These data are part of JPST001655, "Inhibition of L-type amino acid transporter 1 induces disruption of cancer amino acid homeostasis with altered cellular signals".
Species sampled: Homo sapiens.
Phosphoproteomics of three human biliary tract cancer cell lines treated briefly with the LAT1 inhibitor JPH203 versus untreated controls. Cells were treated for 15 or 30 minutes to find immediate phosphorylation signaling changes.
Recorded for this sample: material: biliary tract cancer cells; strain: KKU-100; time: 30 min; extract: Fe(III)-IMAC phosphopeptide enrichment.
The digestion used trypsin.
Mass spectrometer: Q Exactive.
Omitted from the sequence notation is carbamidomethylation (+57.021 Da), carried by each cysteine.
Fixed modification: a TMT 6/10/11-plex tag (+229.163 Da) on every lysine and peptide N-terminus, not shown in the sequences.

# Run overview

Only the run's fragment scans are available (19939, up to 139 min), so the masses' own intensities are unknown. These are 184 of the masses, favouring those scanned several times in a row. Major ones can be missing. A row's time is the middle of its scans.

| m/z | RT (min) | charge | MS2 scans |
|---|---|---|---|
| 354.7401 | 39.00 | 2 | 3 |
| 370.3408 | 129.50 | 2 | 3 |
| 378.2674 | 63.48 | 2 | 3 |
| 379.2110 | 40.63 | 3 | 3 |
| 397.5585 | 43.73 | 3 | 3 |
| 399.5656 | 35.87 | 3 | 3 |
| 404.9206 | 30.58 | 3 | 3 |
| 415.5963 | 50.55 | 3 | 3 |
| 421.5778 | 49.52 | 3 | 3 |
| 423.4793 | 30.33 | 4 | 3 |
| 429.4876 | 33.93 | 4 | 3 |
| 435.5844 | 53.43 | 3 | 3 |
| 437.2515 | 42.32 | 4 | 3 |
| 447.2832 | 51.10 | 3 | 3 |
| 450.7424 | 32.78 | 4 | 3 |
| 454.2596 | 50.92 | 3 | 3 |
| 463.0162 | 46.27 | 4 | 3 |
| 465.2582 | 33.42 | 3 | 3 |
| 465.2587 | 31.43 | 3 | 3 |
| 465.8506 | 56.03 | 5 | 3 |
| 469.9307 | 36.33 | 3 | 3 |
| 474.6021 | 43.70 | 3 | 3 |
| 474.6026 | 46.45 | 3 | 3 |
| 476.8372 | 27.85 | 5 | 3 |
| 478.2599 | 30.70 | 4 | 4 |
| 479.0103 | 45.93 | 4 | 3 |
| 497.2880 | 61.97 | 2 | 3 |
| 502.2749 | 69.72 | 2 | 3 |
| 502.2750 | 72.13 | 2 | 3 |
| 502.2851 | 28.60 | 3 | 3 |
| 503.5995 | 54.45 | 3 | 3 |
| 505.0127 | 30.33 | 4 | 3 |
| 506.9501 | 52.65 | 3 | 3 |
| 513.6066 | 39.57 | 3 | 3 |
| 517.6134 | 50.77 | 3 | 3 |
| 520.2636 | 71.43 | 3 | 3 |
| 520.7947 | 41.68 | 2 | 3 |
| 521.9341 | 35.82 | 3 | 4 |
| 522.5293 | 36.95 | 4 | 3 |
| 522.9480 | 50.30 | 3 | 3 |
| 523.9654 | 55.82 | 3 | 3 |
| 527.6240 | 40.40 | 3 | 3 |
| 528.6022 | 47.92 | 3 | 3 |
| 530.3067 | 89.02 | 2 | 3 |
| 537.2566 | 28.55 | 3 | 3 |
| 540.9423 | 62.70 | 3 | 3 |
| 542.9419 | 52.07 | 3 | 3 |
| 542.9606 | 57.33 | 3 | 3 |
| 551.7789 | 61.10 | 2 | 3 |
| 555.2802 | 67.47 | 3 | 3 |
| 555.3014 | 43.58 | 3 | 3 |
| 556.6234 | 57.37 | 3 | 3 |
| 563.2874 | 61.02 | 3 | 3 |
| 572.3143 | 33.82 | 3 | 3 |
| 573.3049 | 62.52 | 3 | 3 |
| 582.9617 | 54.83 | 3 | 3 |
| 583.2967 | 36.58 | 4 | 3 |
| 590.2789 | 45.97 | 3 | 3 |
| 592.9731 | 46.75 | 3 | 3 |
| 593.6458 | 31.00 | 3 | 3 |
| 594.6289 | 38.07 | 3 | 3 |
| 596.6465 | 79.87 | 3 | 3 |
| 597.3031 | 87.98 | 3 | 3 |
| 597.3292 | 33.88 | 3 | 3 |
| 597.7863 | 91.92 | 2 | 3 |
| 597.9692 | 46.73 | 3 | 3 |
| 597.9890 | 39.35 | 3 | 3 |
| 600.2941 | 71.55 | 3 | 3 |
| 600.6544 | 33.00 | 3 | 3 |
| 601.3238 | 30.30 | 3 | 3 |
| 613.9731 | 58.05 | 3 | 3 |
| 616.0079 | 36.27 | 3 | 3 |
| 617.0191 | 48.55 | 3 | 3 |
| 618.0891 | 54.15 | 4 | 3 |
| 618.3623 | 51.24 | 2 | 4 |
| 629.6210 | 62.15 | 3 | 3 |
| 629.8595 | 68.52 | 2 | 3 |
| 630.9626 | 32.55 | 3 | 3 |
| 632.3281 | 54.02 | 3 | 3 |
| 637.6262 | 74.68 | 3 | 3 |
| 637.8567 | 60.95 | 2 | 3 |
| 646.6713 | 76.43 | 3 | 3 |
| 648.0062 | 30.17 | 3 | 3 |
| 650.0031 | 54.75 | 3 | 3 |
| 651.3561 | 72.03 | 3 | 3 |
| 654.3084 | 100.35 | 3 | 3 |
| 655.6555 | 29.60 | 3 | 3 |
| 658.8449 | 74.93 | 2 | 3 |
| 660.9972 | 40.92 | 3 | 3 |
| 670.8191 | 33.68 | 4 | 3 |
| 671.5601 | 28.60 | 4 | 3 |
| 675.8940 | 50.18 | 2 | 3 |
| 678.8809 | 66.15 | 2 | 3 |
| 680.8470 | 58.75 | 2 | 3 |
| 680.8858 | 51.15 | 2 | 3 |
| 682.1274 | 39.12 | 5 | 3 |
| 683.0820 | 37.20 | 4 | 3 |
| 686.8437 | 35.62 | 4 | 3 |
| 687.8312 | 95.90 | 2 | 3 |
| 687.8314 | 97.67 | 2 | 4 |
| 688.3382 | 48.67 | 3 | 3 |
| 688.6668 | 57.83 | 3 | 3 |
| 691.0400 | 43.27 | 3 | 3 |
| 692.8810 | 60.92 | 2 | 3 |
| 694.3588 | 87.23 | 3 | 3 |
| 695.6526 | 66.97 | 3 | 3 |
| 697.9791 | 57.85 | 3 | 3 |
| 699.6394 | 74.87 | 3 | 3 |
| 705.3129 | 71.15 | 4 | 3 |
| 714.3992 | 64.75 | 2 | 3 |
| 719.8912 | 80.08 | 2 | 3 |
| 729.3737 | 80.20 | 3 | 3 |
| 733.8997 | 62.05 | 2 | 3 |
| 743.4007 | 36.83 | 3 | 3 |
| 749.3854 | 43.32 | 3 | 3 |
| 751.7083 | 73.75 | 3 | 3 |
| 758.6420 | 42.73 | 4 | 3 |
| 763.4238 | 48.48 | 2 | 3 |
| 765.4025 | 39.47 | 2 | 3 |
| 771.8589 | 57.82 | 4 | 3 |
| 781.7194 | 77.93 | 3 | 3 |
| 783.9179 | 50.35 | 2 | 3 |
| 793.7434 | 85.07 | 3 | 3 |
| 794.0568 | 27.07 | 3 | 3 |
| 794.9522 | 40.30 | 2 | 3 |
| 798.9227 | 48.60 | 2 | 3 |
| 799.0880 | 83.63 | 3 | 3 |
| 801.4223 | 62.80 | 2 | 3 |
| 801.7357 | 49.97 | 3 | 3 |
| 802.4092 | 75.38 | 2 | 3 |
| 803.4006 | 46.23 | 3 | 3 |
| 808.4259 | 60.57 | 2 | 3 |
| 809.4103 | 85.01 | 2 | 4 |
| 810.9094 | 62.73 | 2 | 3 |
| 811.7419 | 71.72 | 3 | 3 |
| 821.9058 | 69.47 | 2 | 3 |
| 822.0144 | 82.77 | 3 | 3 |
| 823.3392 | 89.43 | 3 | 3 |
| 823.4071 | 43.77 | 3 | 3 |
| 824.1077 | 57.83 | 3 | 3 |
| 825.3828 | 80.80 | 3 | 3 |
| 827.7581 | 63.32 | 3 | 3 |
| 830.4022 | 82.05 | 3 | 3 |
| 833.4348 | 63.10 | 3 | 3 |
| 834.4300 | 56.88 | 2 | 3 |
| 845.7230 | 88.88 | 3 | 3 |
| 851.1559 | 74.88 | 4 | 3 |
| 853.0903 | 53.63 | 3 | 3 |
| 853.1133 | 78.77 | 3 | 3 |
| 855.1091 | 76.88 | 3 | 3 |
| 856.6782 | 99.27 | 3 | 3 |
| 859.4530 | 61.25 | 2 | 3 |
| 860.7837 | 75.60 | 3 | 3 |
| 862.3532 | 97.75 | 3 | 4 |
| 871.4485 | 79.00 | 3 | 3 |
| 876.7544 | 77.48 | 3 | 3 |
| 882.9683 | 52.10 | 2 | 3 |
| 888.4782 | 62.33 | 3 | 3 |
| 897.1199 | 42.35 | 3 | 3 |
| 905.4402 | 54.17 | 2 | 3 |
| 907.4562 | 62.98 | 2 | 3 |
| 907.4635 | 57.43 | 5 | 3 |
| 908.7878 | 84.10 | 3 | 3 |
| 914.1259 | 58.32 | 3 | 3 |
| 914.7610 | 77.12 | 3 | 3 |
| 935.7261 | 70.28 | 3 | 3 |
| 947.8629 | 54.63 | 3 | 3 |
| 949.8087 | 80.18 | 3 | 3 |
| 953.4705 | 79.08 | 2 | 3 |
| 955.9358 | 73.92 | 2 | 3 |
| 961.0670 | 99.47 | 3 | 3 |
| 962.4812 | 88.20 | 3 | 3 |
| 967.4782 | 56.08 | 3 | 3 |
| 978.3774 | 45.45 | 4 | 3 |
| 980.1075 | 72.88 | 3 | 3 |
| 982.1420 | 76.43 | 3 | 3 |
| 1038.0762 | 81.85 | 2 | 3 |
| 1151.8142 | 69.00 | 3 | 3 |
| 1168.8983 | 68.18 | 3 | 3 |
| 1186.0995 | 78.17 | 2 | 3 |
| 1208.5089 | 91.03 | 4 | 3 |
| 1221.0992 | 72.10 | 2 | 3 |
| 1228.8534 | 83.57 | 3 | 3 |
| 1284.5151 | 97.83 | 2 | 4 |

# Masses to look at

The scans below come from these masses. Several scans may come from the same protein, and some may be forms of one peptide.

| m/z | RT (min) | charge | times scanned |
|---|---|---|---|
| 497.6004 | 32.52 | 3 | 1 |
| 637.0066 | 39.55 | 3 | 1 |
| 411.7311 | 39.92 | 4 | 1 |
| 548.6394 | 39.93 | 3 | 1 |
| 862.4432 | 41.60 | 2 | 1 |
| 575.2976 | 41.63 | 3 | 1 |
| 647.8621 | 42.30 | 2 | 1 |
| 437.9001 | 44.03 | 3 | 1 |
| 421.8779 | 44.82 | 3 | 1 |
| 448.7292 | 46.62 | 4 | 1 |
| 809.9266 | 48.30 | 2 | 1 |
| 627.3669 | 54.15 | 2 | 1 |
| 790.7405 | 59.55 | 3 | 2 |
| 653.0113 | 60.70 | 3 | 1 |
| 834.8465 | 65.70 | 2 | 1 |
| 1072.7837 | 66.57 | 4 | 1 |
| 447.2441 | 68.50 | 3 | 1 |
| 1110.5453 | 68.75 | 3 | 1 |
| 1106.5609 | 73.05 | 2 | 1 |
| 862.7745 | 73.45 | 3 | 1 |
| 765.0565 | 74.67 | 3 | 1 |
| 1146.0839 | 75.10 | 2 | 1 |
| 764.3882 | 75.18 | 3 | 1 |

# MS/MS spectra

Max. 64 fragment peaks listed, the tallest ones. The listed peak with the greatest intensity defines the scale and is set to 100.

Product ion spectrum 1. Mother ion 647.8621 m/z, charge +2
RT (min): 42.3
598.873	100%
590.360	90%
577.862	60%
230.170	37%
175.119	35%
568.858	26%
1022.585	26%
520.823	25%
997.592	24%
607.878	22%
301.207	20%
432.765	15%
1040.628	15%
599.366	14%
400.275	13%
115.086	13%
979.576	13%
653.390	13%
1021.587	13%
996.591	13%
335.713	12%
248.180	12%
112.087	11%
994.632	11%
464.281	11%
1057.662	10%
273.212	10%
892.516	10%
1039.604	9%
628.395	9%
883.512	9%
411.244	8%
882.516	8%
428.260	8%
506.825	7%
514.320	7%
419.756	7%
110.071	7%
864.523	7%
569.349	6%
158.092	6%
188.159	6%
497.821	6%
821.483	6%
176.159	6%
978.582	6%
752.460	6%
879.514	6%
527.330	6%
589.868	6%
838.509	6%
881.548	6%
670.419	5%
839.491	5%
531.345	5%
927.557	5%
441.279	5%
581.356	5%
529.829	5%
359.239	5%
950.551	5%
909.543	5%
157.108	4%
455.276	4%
Peptide matches:
1) AVNRVS[Phospho]AIR: near certain, 99%
Peak labels: precursor-H3PO4 2+ = 598.87, cleaved tag = 230.17, y_1 = 175.12, b_1 = 301.21, b_2 = 400.28, b_4-NH3 = 653.39, b_4 2+ = 335.71, imm R-NH3 = 112.09, a_1 = 273.21, y_4-H3PO4 = 428.26, b_3 = 514.32, b_6-H3PO4 2+ = 419.76, y_1-NH3 = 158.09, b_5-NH3 = 752.46, y_5-H3PO4 = 527.33, b_6-H3PO4 = 838.51, b_4 = 670.42, y_3 = 359.24, b_7-H3PO4 = 909.54, y_1-H2O = 157.11, b_7-H3PO4 2+ = 455.28

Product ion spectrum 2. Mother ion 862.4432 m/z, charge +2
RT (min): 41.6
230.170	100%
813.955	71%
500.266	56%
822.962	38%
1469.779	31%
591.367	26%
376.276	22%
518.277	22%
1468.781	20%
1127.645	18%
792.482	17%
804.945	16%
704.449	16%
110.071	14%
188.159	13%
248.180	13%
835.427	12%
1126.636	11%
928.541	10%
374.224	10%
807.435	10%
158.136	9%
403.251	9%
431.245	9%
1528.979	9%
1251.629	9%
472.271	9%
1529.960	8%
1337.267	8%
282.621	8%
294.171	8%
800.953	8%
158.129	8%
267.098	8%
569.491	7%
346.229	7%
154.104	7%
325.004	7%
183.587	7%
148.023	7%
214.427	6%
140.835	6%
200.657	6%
Peptide matches:
1) GSGS[Phospho]PTHSLSQK: very likely, 90%
2) GSGSPT[Phospho]HSLSQK: long shot, 5%
The peaks do not settle the modification site.
Peak labels (first sequence): cleaved tag = 230.17, b_4-H3PO4 = 500.27, y_3 = 591.37, y_1 = 376.28, b_9-H3PO4 2+ = 518.28, y_4 = 704.45, imm H = 110.07, b_7-H3PO4 = 835.43, y_8 = 1126.64, y_6 = 928.54, b_2 = 374.22, a_3 = 403.25, b_3 = 431.25, a_2 = 346.23

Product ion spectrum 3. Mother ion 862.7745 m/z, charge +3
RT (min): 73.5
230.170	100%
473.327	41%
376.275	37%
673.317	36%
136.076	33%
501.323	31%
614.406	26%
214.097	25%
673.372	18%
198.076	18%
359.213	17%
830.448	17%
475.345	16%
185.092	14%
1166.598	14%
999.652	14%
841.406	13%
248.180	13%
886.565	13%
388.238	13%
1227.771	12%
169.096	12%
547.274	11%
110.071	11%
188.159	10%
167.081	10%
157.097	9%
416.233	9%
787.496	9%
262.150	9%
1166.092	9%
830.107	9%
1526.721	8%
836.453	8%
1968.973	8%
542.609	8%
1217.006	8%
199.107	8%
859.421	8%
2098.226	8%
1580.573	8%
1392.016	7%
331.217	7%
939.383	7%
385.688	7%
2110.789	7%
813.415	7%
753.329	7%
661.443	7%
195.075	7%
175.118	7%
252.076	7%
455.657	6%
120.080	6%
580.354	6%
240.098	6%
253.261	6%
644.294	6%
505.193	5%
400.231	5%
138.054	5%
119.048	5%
Peptide matches:
1) EGMGS[Phospho]PAYEQDLIVASRPK: near certain, 99%
Peak labels: cleaved tag = 230.17, y_2 = 473.33, y_1 = 376.28, b_5-H3PO4 = 673.32, imm Y = 136.08, b_1 = 359.21, precursor-H3PO4 3+ isotope = 830.45, y_7 = 999.65, b_7-H3PO4 = 841.41, y_6 = 886.57, a_2 = 388.24, b_3 = 547.27, b_2 = 416.23, y_5 = 787.50, precursor-H3PO4 3+ = 830.11, a_1 = 331.22, b_7 = 939.38

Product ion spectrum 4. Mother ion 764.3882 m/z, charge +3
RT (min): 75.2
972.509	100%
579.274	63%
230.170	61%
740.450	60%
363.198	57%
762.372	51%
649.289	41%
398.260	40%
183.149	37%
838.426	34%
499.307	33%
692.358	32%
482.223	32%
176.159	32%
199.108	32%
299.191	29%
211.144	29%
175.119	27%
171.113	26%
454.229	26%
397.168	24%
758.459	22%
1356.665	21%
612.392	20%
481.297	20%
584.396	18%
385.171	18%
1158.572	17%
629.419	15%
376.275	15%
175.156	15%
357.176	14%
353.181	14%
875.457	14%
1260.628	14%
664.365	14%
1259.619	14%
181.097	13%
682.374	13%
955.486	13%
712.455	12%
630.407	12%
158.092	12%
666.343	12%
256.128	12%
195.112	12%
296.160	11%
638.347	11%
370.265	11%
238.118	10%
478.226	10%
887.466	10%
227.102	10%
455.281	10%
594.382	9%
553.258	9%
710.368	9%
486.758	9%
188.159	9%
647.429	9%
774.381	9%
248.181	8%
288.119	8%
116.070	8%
Peptide matches:
1) S[Phospho]VTIQPPTGEPLLGNDSTR: near certain, 99%
Peak labels: y_9 = 972.51, b_3-H2O = 579.27, cleaved tag = 230.17, b_5-H3PO4 = 740.45, y_3 = 363.20, y_7 = 762.37, y_6 = 649.29, b_2-H3PO4 = 398.26, PL-CO internal = 183.15, b_5 = 838.43, b_3-H3PO4 = 499.31, b_4-H2O = 692.36, PPTGE internal = 482.22, PT internal = 199.11, PL internal = 211.14, y_1 = 175.12, LG internal = 171.11, b_1 = 397.17, y_13 = 1356.67, b_4-H3PO4 = 612.39, PTGE internal = 385.17, y_11 = 1158.57, PPTG internal = 353.18, y_8 = 875.46, y_12 isotope = 1260.63, y_12 = 1259.62, PT-H2O internal = 181.10, a_4 = 682.37, y_9-NH3 = 955.49, y_1-NH3 = 158.09, PTG internal = 256.13, PP internal = 195.11, PPT internal = 296.16, PTG-H2O internal = 238.12, y_4 = 478.23, EP internal = 227.10, b_4 = 710.37, y_9 2+ = 486.76, TGE internal = 288.12

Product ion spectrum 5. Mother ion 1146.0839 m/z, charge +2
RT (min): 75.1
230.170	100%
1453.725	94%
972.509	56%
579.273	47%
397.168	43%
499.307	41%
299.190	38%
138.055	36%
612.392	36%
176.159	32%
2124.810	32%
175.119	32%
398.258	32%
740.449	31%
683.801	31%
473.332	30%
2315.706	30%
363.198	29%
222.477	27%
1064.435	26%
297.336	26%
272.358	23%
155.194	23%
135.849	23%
Same neutral mass as scan 4, at another charge and at about the same time. Recurring here: that scan's b_1, y_1, y_3 and y_9.
Peptide matches:
1) S[Phospho]VTIQPPTGEPLLGNDSTR: very likely, 90%
Peak labels: cleaved tag = 230.17, y_14 = 1453.73, y_9 = 972.51, b_3-H2O = 579.27, b_1 = 397.17, b_3-H3PO4 = 499.31, b_4-H3PO4 = 612.39, y_1 = 175.12, b_2-H3PO4 = 398.26, b_5-H3PO4 = 740.45, y_3 = 363.20

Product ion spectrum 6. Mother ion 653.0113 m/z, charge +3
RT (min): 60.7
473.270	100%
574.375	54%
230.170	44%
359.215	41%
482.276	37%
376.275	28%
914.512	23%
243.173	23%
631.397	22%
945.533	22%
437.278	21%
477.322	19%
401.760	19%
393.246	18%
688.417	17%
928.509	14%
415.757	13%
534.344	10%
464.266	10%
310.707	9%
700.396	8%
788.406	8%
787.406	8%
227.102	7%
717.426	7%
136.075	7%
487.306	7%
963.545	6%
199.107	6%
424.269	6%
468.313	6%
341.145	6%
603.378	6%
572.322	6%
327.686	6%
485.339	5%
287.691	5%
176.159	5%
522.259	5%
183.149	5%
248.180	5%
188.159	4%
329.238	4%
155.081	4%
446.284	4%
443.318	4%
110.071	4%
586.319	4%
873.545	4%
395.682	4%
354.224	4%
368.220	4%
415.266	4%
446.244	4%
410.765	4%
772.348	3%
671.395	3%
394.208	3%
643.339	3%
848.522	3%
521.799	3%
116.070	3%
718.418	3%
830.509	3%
Peptide matches:
1) VRYS[Phospho]LDPENPTK: near certain, 99%
Peak labels: b_6-H3PO4 2+ = 473.27, y_3 = 574.38, cleaved tag = 230.17, b_4-H3PO4 2+ = 359.22, y_1 = 376.28, y_6 = 914.51, b_2 2+ = 243.17, b_6-H3PO4 = 945.53, y_2 = 477.32, y_4 = 688.42, b_5-H3PO4 2+ = 415.76, PE internal = 227.10, b_4-H3PO4 = 717.43, imm Y = 136.08, PT internal = 199.11, b_2-NH3 = 468.31, PEN internal = 341.15, b_2 = 485.34, y_3 2+ = 287.69, b_6 2+ = 522.26, b_1 = 329.24, b_8-H3PO4 2+ = 586.32, y_4-NH3 = 671.40, b_9-H3PO4 2+ = 643.34, b_7-H3PO4 2+ = 521.80, b_5-H3PO4 = 830.51

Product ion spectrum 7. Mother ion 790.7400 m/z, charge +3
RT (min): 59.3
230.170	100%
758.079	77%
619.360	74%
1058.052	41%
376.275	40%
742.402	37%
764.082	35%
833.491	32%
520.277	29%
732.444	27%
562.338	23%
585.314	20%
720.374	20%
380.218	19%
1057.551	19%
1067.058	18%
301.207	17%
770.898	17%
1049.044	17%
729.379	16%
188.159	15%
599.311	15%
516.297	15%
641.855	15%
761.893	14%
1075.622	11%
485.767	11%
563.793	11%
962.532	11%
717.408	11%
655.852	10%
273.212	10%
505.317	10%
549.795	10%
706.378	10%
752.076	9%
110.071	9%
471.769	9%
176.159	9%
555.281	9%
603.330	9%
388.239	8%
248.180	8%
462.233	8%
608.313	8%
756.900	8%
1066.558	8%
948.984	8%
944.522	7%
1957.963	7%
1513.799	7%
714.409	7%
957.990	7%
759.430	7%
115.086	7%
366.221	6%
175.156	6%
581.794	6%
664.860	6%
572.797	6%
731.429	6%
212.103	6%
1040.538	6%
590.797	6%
Peptide matches:
1) ASQSRPNS[Phospho]SALETLGGEK: toss-up, 55%
2) ASQSRPNSS[Phospho]ALETLGGEK: toss-up, 40%
The peaks do not settle the modification site.
Peak labels (first sequence): cleaved tag = 230.17, precursor-H3PO4 3+ = 758.08, y_4 = 619.36, y_1 = 376.28, b_5-NH3 = 742.40, y_6 = 833.49, b_8-H3PO4 2+ = 520.28, y_5 = 732.44, y_3 = 562.34, b_4-H2O = 585.31, b_12-H3PO4 2+ = 720.37, b_5 2+ = 380.22, b_1 = 301.21, b_13-H3PO4 2+ = 770.90, b_10-H3PO4 2+ = 599.31, b_3 = 516.30, y_8 = 1075.62, b_7 2+ = 485.77, b_9-H3PO4 2+ = 563.79, y_7 = 962.53, b_11-H3PO4 2+ = 655.85, a_1 = 273.21, y_2 = 505.32, b_4 = 603.33, b_2 = 388.24, b_17-H3PO4 2+ = 948.98, y_7-H2O = 944.52, y_13-H3PO4 = 1513.80, b_5 = 759.43, PN internal = 212.10

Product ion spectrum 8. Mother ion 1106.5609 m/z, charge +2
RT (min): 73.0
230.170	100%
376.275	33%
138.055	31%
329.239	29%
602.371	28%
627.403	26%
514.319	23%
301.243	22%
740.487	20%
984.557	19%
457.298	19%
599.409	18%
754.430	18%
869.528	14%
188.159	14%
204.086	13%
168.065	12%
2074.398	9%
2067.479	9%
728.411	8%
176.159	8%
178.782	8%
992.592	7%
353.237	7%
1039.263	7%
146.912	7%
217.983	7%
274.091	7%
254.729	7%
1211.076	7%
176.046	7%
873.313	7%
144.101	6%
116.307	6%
Peptide matches:
1) VQGLLEN[Deamidated]GDS[Phospho]VTSPEK: very likely, 90%
Peak labels: cleaved tag = 230.17, y_1 = 376.28, b_1 = 329.24, y_3 = 602.37, b_4 = 627.40, b_3 = 514.32, a_1 = 301.24, b_5 = 740.49, b_7 = 984.56, b_2 = 457.30, a_4 = 599.41, b_6 = 869.53

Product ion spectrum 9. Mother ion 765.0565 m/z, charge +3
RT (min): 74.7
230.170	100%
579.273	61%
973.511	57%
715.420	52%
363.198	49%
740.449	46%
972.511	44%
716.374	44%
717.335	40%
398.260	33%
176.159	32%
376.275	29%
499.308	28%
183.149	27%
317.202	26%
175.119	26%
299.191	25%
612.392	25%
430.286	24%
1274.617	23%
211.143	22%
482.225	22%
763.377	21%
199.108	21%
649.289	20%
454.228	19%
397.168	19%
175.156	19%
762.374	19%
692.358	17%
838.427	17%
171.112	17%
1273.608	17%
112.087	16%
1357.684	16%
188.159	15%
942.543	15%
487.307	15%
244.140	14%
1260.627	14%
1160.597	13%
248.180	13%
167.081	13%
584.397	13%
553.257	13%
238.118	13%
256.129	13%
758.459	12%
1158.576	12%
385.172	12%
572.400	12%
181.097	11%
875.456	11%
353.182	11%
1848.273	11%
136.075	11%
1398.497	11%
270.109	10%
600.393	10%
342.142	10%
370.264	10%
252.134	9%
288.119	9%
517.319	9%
Peptide matches:
1) S[Phospho]VTIQPPTGEPLLGNDSTR selected as M+2: very likely, 95%
Peak labels: cleaved tag = 230.17, b_3-H2O = 579.27, y_9 isotope = 973.51, y_3 = 363.20, b_5-H3PO4 = 740.45, y_9 = 972.51, b_2-H3PO4 = 398.26, b_3-H3PO4 = 499.31, y_1 = 175.12, b_4-H3PO4 = 612.39, PPTGE internal = 482.23, y_7 isotope = 763.38, y_6 = 649.29, b_1 = 397.17, y_7 = 762.37, b_4-H2O = 692.36, b_5 = 838.43, imm R-NH3 = 112.09, PTG-H2O internal = 238.12, PTG internal = 256.13, y_11 = 1158.58, PTGE internal = 385.17, y_8 = 875.46, PPTG internal = 353.18, TGE-H2O internal = 270.11, TGE internal = 288.12

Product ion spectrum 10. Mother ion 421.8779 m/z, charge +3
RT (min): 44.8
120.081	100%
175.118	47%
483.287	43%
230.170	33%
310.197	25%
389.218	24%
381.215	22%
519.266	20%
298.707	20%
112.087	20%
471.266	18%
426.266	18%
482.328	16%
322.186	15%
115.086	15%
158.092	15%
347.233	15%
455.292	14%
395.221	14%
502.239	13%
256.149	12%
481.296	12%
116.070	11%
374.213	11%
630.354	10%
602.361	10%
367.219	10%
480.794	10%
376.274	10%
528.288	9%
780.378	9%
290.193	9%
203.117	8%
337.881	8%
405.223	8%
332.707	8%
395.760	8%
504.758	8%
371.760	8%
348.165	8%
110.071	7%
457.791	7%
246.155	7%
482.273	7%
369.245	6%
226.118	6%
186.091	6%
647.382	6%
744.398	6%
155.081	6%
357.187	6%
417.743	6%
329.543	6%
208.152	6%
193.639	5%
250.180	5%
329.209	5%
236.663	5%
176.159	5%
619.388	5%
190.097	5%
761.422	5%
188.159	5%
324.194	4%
Peptide matches:
1) RGGFNT[Phospho]FR: near certain, 99%
Peak labels: imm F = 120.08, y_1 = 175.12, b_3-NH3 = 483.29, cleaved tag = 230.17, precursor-H3PO4 3+ = 389.22, b_5 2+ = 381.22, y_4-H3PO4 = 519.27, imm R-NH3 = 112.09, b_2-NH3 = 426.27, y_2 = 322.19, y_1-NH3 = 158.09, b_4-NH3 = 630.35, y_7-H3PO4 = 780.38, y_3-H3PO4 2+ = 203.12, y_3-H3PO4 = 405.22, b_4 = 647.38, b_5-NH3 = 744.40, b_1 2+ = 193.64, a_4 = 619.39, b_5 = 761.42, b_4 2+ = 324.19

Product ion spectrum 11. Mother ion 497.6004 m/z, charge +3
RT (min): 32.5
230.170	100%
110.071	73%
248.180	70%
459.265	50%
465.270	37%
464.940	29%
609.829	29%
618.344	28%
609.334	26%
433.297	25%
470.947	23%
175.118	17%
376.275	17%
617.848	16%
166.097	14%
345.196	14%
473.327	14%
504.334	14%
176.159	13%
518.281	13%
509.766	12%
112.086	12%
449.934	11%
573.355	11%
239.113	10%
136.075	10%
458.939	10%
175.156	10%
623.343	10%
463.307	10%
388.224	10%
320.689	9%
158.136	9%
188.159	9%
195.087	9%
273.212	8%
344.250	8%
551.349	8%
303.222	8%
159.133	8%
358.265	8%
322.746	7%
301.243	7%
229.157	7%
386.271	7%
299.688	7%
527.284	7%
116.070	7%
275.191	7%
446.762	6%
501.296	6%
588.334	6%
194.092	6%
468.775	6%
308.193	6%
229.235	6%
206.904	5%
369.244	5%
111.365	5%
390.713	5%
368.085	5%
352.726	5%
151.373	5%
Peptide matches:
1) RDRYS[Phospho]AGK: toss-up, 55%
2) RDRY[Phospho]SAGK: long shot, 5%
The peaks do not settle the modification site.
Peak labels (first sequence): cleaved tag = 230.17, precursor-H3PO4 3+ isotope = 465.27, precursor-H3PO4 3+ = 464.94, y_2 = 433.30, y_1 = 376.28, y_3 = 504.33, imm R-NH3 = 112.09, y_4-H3PO4 = 573.36, imm Y = 136.08, b_3-NH3 2+ = 320.69, y_1-H2O = 358.27, b_1 = 386.27, y_6-H3PO4 2+ = 446.76, b_2 = 501.30

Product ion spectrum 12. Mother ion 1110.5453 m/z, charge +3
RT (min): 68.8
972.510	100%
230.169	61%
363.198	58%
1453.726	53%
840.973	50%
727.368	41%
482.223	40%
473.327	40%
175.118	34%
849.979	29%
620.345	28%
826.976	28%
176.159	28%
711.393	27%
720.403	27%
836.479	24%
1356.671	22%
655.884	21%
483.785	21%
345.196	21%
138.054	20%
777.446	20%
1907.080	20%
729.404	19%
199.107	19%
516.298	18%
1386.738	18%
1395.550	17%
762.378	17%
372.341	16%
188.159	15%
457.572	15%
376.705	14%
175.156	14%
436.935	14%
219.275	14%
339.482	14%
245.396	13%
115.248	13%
Peptide matches:
1) DGRGS[Phospho]EKS[Phospho]VTIQPPTGEPLLGNDSTR: long shot, 35%
2) DGRGS[Phospho]EKSVT[Phospho]IQPPTGEPLLGNDSTR: long shot, 25%
3) DGRGSEKS[Phospho]VT[Phospho]IQPPTGEPLLGNDSTR: long shot, 25%
The peaks do not settle the modification site.
Peak labels (first sequence): y_9 = 972.51, cleaved tag = 230.17, y_3 = 363.20, y_14 = 1453.73, y_14 2+ = 727.37, PPTGE internal = 482.22, y_1 = 175.12, y_13 = 1356.67, b_1 = 345.20, y_7 = 762.38

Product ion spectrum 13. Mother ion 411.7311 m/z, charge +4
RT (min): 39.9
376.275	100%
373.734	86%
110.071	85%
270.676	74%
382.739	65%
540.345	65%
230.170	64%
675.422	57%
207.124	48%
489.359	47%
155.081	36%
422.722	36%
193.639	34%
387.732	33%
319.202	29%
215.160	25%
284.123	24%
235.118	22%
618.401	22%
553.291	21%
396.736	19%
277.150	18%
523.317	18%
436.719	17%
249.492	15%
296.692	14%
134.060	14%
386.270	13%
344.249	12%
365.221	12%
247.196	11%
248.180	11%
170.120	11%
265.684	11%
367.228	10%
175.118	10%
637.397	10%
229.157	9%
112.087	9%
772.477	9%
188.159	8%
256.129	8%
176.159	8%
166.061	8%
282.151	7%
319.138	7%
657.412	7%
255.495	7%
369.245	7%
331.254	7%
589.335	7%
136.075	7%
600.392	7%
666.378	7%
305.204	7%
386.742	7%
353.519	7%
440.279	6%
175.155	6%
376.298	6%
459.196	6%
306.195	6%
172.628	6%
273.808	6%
Peptide matches:
1) RAT[Phospho]PHPGELK: near certain, 99%
Peak labels: y_1 = 376.28, imm H = 110.07, b_3-H3PO4 2+ = 270.68, b_3-H3PO4 = 540.35, cleaved tag = 230.17, y_4 = 675.42, PH-CO internal = 207.12, y_2 = 489.36, PG internal = 155.08, b_1 2+ = 193.64, b_5-H3PO4 2+ = 387.73, b_4-H3PO4 2+ = 319.20, PGE internal = 284.12, PH internal = 235.12, y_3 = 618.40, b_5 2+ = 436.72, b_1 = 386.27, b_4-H3PO4 = 637.40, b_2 2+ = 229.16, imm R-NH3 = 112.09, y_5 = 772.48, y_4-H2O = 657.41, y_3-H2O = 600.39, y_5 2+ = 386.74, b_2-NH3 = 440.28

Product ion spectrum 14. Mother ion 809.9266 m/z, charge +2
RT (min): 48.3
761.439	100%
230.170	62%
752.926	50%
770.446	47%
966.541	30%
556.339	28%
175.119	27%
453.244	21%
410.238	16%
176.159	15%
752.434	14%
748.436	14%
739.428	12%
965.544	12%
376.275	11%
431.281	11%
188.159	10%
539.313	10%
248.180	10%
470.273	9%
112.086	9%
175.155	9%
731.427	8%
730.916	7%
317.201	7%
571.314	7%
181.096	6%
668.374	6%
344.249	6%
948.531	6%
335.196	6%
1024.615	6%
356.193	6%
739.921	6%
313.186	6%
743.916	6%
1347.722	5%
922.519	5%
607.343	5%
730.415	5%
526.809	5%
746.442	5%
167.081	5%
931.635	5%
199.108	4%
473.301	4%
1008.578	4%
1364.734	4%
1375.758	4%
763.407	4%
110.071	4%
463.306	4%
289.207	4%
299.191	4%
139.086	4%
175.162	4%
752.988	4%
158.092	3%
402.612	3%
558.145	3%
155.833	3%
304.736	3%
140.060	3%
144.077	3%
Peptide matches:
1) SRT[Phospho]PSLPTPPTR: near certain, 98%
Peak labels: cleaved tag = 230.17, b_3-H3PO4 = 556.34, y_1 = 175.12, y_4-NH3 = 453.24, y_9 = 965.54, y_4 = 470.27, imm R-NH3 = 112.09, b_1 = 317.20, y_5 = 571.31, y_6 = 668.37, y_9-NH3 = 948.53, y_3-NH3 = 356.19, b_2 = 473.30, a_1 = 289.21, y_1-NH3 = 158.09

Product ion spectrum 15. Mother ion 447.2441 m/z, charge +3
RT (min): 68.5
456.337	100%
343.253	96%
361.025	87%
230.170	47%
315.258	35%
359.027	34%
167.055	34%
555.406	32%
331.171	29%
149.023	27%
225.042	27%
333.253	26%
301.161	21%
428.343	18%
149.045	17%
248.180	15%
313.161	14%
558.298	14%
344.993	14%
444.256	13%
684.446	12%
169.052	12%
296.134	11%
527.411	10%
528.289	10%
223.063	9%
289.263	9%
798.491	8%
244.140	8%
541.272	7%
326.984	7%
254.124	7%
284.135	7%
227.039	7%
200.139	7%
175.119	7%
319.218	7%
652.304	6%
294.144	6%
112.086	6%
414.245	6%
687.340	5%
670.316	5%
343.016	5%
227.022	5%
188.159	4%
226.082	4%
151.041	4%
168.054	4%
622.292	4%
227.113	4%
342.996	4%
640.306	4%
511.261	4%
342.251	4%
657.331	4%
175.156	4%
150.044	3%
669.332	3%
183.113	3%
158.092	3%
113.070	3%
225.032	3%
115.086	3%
Peptide matches:
1) LIVENLSS[Phospho]R: very likely, 90%
2) LIVENLS[Phospho]SR: long shot, 10%
The peaks do not settle the modification site.
Peak labels (first sequence): b_2 = 456.34, b_1 = 343.25, cleaved tag = 230.17, a_1 = 315.26, b_3 = 555.41, y_3-H3PO4 = 331.17, a_2 = 428.34, y_5-H3PO4 = 558.30, y_4-H3PO4 = 444.26, b_4 = 684.45, a_3 = 527.41, b_5 = 798.49, y_2-H3PO4 = 244.14, y_1 = 175.12, imm R-NH3 = 112.09, y_6-H3PO4 = 687.34, y_1-NH3 = 158.09

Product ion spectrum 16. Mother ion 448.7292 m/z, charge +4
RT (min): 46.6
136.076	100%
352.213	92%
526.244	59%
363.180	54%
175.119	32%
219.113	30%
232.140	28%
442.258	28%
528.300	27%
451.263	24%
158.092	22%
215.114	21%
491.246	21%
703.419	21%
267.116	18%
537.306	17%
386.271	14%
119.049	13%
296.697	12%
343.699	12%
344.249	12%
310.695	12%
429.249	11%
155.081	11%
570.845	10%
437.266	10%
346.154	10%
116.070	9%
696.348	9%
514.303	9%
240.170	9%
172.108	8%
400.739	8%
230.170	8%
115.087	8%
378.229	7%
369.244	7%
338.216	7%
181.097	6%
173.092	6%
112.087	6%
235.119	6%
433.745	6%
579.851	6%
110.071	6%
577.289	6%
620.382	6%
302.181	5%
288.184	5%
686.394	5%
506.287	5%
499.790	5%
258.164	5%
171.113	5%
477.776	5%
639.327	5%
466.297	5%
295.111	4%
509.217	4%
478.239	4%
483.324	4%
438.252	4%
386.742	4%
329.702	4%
Peptide matches: no reliable match

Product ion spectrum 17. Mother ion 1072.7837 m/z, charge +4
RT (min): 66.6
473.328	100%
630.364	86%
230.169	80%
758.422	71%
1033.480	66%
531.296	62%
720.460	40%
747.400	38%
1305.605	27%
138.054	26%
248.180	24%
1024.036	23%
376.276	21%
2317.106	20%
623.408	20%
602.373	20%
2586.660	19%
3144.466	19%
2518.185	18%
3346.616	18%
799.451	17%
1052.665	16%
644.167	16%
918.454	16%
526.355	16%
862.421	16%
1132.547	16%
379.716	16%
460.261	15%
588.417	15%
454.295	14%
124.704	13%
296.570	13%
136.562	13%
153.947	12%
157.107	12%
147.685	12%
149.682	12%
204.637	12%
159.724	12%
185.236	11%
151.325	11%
Peptide matches:
1) ETAVQCDVGDLQPPPAKPAS[Phospho]PAQVQSSQDGGCPK selected as M+1: toss-up, 40%
2) ETAVQCDVGDLQPPPAKPASPAQVQS[Phospho]SQDGGCPK selected as M+1: long shot, 25%
3) ETAVQCDVGDLQPPPAKPASPAQVQSS[Phospho]QDGGCPK selected as M+1: long shot, 20%
The peaks do not settle the modification site.
Peak labels (first sequence): y_2 = 473.33, b_4 = 630.36, cleaved tag = 230.17, b_5 = 758.42, b_7 = 1033.48, b_3 = 531.30, PPPAK internal = 720.46, y_5 = 747.40, y_1 = 376.28, PPAK internal = 623.41, a_4 = 602.37, b_6 = 918.45, PAK internal = 526.36, y_6 = 862.42, b_8 = 1132.55, b_2 = 460.26

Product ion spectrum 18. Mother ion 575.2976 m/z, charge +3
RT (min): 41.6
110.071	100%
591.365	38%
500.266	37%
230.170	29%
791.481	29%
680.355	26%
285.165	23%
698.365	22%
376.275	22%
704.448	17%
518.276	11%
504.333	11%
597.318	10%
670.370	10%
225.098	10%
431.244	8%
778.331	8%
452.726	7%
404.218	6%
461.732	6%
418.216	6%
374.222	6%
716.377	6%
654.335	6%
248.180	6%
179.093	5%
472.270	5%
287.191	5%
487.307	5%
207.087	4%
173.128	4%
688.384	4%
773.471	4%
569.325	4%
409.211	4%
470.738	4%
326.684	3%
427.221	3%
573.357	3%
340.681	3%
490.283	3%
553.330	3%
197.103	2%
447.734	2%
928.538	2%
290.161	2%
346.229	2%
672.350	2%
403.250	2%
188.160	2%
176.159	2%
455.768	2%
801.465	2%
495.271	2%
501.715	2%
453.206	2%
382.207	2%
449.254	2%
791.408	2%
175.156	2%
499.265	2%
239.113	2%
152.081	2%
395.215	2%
Same neutral mass as scan 2, in a different charge state and at about the same time. Recurring here: scan 2's b_2, b_3, y_1, y_3, y_4 and y_6.
Peptide matches:
1) GSGS[Phospho]PTHSLSQK: near certain, 98%
Peak labels: imm H = 110.07, y_3 = 591.37, b_4-H3PO4 = 500.27, cleaved tag = 230.17, y_5 = 791.48, b_6-H3PO4 = 698.37, y_1 = 376.28, y_4 = 704.45, b_9-H3PO4 2+ = 518.28, y_2 = 504.33, b_5-H3PO4 = 597.32, HS internal = 225.10, b_3 = 431.24, b_6-H2O = 778.33, b_8-H3PO4 2+ = 461.73, b_7-H3PO4 2+ = 418.22, b_2 = 374.22, b_1 = 287.19, y_2-NH3 = 487.31, HS-H2O internal = 207.09, y_5-H2O = 773.47, y_3-H2O = 573.36, HS-CO internal = 197.10, y_6 = 928.54, a_2 = 346.23, a_3 = 403.25, y_6-H2O 2+ = 455.77, b_8-H2O 2+ = 501.72, TH internal = 239.11

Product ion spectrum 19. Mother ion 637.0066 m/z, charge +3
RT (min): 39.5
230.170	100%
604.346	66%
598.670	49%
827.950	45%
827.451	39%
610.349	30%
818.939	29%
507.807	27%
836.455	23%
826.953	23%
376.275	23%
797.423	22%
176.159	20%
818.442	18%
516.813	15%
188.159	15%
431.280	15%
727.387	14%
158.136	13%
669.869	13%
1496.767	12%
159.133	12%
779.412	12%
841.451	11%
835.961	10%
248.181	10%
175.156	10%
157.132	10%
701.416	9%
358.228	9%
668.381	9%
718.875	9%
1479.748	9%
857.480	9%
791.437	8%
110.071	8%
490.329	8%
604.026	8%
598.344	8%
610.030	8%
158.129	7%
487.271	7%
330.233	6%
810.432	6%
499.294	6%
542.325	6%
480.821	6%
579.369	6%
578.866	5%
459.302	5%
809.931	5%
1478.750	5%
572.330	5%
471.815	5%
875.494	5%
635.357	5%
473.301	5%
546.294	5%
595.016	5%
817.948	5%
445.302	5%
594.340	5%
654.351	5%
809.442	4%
Peptide matches:
1) SRS[Phospho]KDEYEK: near certain, 98%
Peak labels: cleaved tag = 230.17, precursor-H3PO4 3+ = 604.35, b_5-H3PO4 2+ = 507.81, y_1 = 376.28, y_4 = 797.42, y_7-H3PO4 2+ = 669.87, y_4-H2O = 779.41, y_3 = 668.38, b_3-H3PO4 = 542.33, b_6-H3PO4 2+ = 572.33, y_6 2+ = 635.36, b_2 = 473.30

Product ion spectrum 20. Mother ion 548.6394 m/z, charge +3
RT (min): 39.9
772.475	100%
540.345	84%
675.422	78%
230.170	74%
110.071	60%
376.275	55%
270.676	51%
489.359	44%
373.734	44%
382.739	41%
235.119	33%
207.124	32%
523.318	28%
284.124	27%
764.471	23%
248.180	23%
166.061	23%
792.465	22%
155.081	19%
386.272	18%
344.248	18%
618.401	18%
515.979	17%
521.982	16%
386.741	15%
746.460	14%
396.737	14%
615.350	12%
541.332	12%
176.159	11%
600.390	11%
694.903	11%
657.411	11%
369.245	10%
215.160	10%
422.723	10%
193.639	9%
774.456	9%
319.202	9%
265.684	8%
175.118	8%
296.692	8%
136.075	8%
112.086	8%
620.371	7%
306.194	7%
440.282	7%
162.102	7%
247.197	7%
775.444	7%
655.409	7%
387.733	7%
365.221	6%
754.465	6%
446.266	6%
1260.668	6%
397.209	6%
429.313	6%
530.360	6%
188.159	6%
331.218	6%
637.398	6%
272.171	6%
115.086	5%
Same neutral mass as scan 13, in a different charge state and at about the same time. The peaks in common include scan 13's b_1, b_1 2+, y_1, y_2, y_3, y_4, y_5 and y_5 2+.
Peptide matches:
1) RAT[Phospho]PHPGELK: near certain, 99%
Peak labels: y_5 = 772.48, b_3-H3PO4 = 540.35, y_4 = 675.42, cleaved tag = 230.17, imm H = 110.07, y_1 = 376.28, b_3-H3PO4 2+ = 270.68, y_2 = 489.36, PH internal = 235.12, PH-CO internal = 207.12, PGE internal = 284.12, PG internal = 155.08, b_1 = 386.27, y_3 = 618.40, precursor-H3PO4 3+ = 515.98, y_5 2+ = 386.74, y_3-H2O = 600.39, y_4-H2O = 657.41, b_1 2+ = 193.64, b_5-H3PO4 = 774.46, b_4-H3PO4 2+ = 319.20, imm R-NH3 = 112.09, b_2-NH3 = 440.28, b_5-H3PO4 2+ = 387.73, y_5-H2O = 754.47, y_6-H2O 2+ = 446.27, PGEL internal = 397.21, a_2 = 429.31, b_4-H3PO4 = 637.40

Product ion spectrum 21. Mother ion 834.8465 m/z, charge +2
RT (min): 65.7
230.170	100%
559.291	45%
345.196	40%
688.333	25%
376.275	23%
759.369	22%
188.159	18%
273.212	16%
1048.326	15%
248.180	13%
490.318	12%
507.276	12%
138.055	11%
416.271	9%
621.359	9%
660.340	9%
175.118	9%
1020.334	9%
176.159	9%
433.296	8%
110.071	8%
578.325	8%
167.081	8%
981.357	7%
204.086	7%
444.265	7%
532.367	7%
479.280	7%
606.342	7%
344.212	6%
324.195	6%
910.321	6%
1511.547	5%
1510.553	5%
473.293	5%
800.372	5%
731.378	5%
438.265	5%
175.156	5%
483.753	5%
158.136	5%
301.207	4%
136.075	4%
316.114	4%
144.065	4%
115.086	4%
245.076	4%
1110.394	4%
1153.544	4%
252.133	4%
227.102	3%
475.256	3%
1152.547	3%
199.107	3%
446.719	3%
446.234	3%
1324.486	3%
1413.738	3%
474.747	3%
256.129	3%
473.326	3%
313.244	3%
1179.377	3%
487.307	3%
Peptide matches: no confident match

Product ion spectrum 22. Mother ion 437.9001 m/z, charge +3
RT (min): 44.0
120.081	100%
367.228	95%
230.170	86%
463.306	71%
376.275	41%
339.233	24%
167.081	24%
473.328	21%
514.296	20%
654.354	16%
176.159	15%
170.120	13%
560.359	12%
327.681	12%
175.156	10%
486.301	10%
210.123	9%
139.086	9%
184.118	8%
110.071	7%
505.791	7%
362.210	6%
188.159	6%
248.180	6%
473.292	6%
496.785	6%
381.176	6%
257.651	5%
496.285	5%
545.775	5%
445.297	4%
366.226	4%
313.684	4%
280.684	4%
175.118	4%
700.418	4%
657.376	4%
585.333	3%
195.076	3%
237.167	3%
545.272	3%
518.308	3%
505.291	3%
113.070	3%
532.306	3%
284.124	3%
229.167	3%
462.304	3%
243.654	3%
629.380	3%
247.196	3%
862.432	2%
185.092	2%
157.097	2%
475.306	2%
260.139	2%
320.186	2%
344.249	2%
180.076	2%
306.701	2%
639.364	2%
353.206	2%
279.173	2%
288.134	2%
Peptide matches:
1) HFAS[Phospho]PSK: near certain, 99%
Peak labels: imm F = 120.08, b_1 = 367.23, cleaved tag = 230.17, y_2 = 463.31, y_1 = 376.28, a_1 = 339.23, PS-H2O internal = 167.08, b_2 = 514.30, b_4-H3PO4 = 654.35, y_3 = 560.36, b_4-H3PO4 2+ = 327.68, a_2 = 486.30, b_1 2+ = 184.12, imm H = 110.07, b_2 2+ = 257.65, b_2-H2O = 496.29, y_2-H2O = 445.30, y_3 2+ = 280.68, y_5-H3PO4 = 700.42, b_3 = 585.33, y_4-H3PO4 = 629.38, PS internal = 185.09, PS-CO internal = 157.10

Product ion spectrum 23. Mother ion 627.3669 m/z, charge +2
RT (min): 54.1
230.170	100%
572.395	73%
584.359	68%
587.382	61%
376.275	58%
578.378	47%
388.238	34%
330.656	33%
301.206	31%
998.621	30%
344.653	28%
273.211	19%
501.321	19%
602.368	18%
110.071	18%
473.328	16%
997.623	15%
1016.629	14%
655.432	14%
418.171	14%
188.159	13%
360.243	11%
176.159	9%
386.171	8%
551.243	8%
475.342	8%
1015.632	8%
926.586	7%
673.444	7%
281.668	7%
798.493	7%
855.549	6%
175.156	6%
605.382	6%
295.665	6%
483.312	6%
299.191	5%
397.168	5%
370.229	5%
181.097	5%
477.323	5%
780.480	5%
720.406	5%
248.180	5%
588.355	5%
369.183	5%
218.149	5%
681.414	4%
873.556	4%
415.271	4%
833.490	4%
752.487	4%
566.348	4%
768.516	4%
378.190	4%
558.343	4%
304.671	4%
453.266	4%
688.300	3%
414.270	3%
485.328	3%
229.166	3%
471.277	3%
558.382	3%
Peptide matches:
1) ASLT[Phospho]PVK: very likely, 90%
2) ASIT[Phospho]PVK: long shot, 5%
Leucine and isoleucine cannot be told apart here.
Peak labels (first sequence): cleaved tag = 230.17, y_3 = 572.40, b_4-H3PO4 = 584.36, y_1 = 376.28, precursor-H3PO4 2+ = 578.38, b_2 = 388.24, b_1 = 301.21, a_1 = 273.21, b_3 = 501.32, a_3 = 473.33, y_4-H3PO4 = 655.43, a_2 = 360.24, y_2 = 475.34, y_6-H3PO4 = 855.55, b_3-H2O = 483.31, b_2-H2O = 370.23, b_6-H3PO4 = 780.48, b_5-H3PO4 = 681.41, y_5-H3PO4 = 768.52

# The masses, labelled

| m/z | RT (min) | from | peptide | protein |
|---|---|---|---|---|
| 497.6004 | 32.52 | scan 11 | RDRYS[Phospho]AGK (uncertain) | DDX5, if the peptide is right |
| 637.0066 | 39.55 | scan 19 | SRS[Phospho]KDEYEK | SRSF6 |
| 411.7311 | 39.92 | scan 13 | RAT[Phospho]PHPGELK | LRRC1 |
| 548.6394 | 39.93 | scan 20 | RAT[Phospho]PHPGELK | LRRC1 |
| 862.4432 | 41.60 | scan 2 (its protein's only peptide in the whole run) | GSGS[Phospho]PTHSLSQK (site uncertain) | PIMREG (rests on one peptide) |
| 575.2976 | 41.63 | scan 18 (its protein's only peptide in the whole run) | GSGS[Phospho]PTHSLSQK | PIMREG (rests on one peptide) |
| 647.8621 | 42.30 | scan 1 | AVNRVS[Phospho]AIR | LRRC1 |
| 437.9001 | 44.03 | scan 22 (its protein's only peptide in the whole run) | HFAS[Phospho]PSK | GTF3A (rests on one peptide) |
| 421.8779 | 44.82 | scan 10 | RGGFNT[Phospho]FR | DDX5 |
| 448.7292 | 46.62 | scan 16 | no label | - |
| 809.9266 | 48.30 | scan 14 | SRT[Phospho]PSLPTPPTR | MAPT |
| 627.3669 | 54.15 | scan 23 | ASLT[Phospho]PVK | SETD1B (or a close relative) |
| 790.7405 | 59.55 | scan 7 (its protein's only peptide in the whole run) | ASQSRPNS[Phospho]SALETLGGEK (site uncertain) | STK10 (rests on one peptide) |
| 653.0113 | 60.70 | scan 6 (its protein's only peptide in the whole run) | VRYS[Phospho]LDPENPTK | RPL17 (rests on one peptide) |
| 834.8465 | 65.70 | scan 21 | no label | - |
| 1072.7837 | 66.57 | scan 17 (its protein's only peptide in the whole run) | ETAVQCDVGDLQPPPAKPAS[Phospho]PAQVQSSQDGGCPK selected as M+1 (site uncertain) | REXO1 (rests on one peptide) |
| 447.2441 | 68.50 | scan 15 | LIVENLSS[Phospho]R (site uncertain) | SRSF6 (or a close relative) |
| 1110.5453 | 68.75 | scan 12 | DGRGS[Phospho]EKS[Phospho]VTIQPPTGEPLLGNDSTR (site uncertain) | VANGL1 |
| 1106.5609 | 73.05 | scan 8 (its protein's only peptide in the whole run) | VQGLLEN[Deamidated]GDS[Phospho]VTSPEK | KDM5C (rests on one peptide) |
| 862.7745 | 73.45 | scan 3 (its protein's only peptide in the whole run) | EGMGS[Phospho]PAYEQDLIVASRPK | HYLS1 (rests on one peptide) |
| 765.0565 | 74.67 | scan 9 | S[Phospho]VTIQPPTGEPLLGNDSTR selected as M+2 | VANGL1 |
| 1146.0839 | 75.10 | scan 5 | S[Phospho]VTIQPPTGEPLLGNDSTR | VANGL1 |
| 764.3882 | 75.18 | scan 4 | S[Phospho]VTIQPPTGEPLLGNDSTR | VANGL1 |

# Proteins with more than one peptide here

- Scans 1, 13 and 20: 2 peptides of Leucine-rich repeat-containing protein 1 (LRRC1, Q9BTT6). These scans cover residues 451-459 and 478-487 of its 524 residues.
- Scans 4, 5, 9 and 12: 2 peptides of Vang-like protein 1 (VANGL1, Q8TAA9). These scans cover residues 38-63 of its 524 residues.
- Scans 15 and 19: 2 peptides of Serine/arginine-rich splicing factor 6 (SRSF6, Q13247). These scans cover residues 112-120 and 263-271 of its 344 residues. 1 of the peptides could also come from a close relative.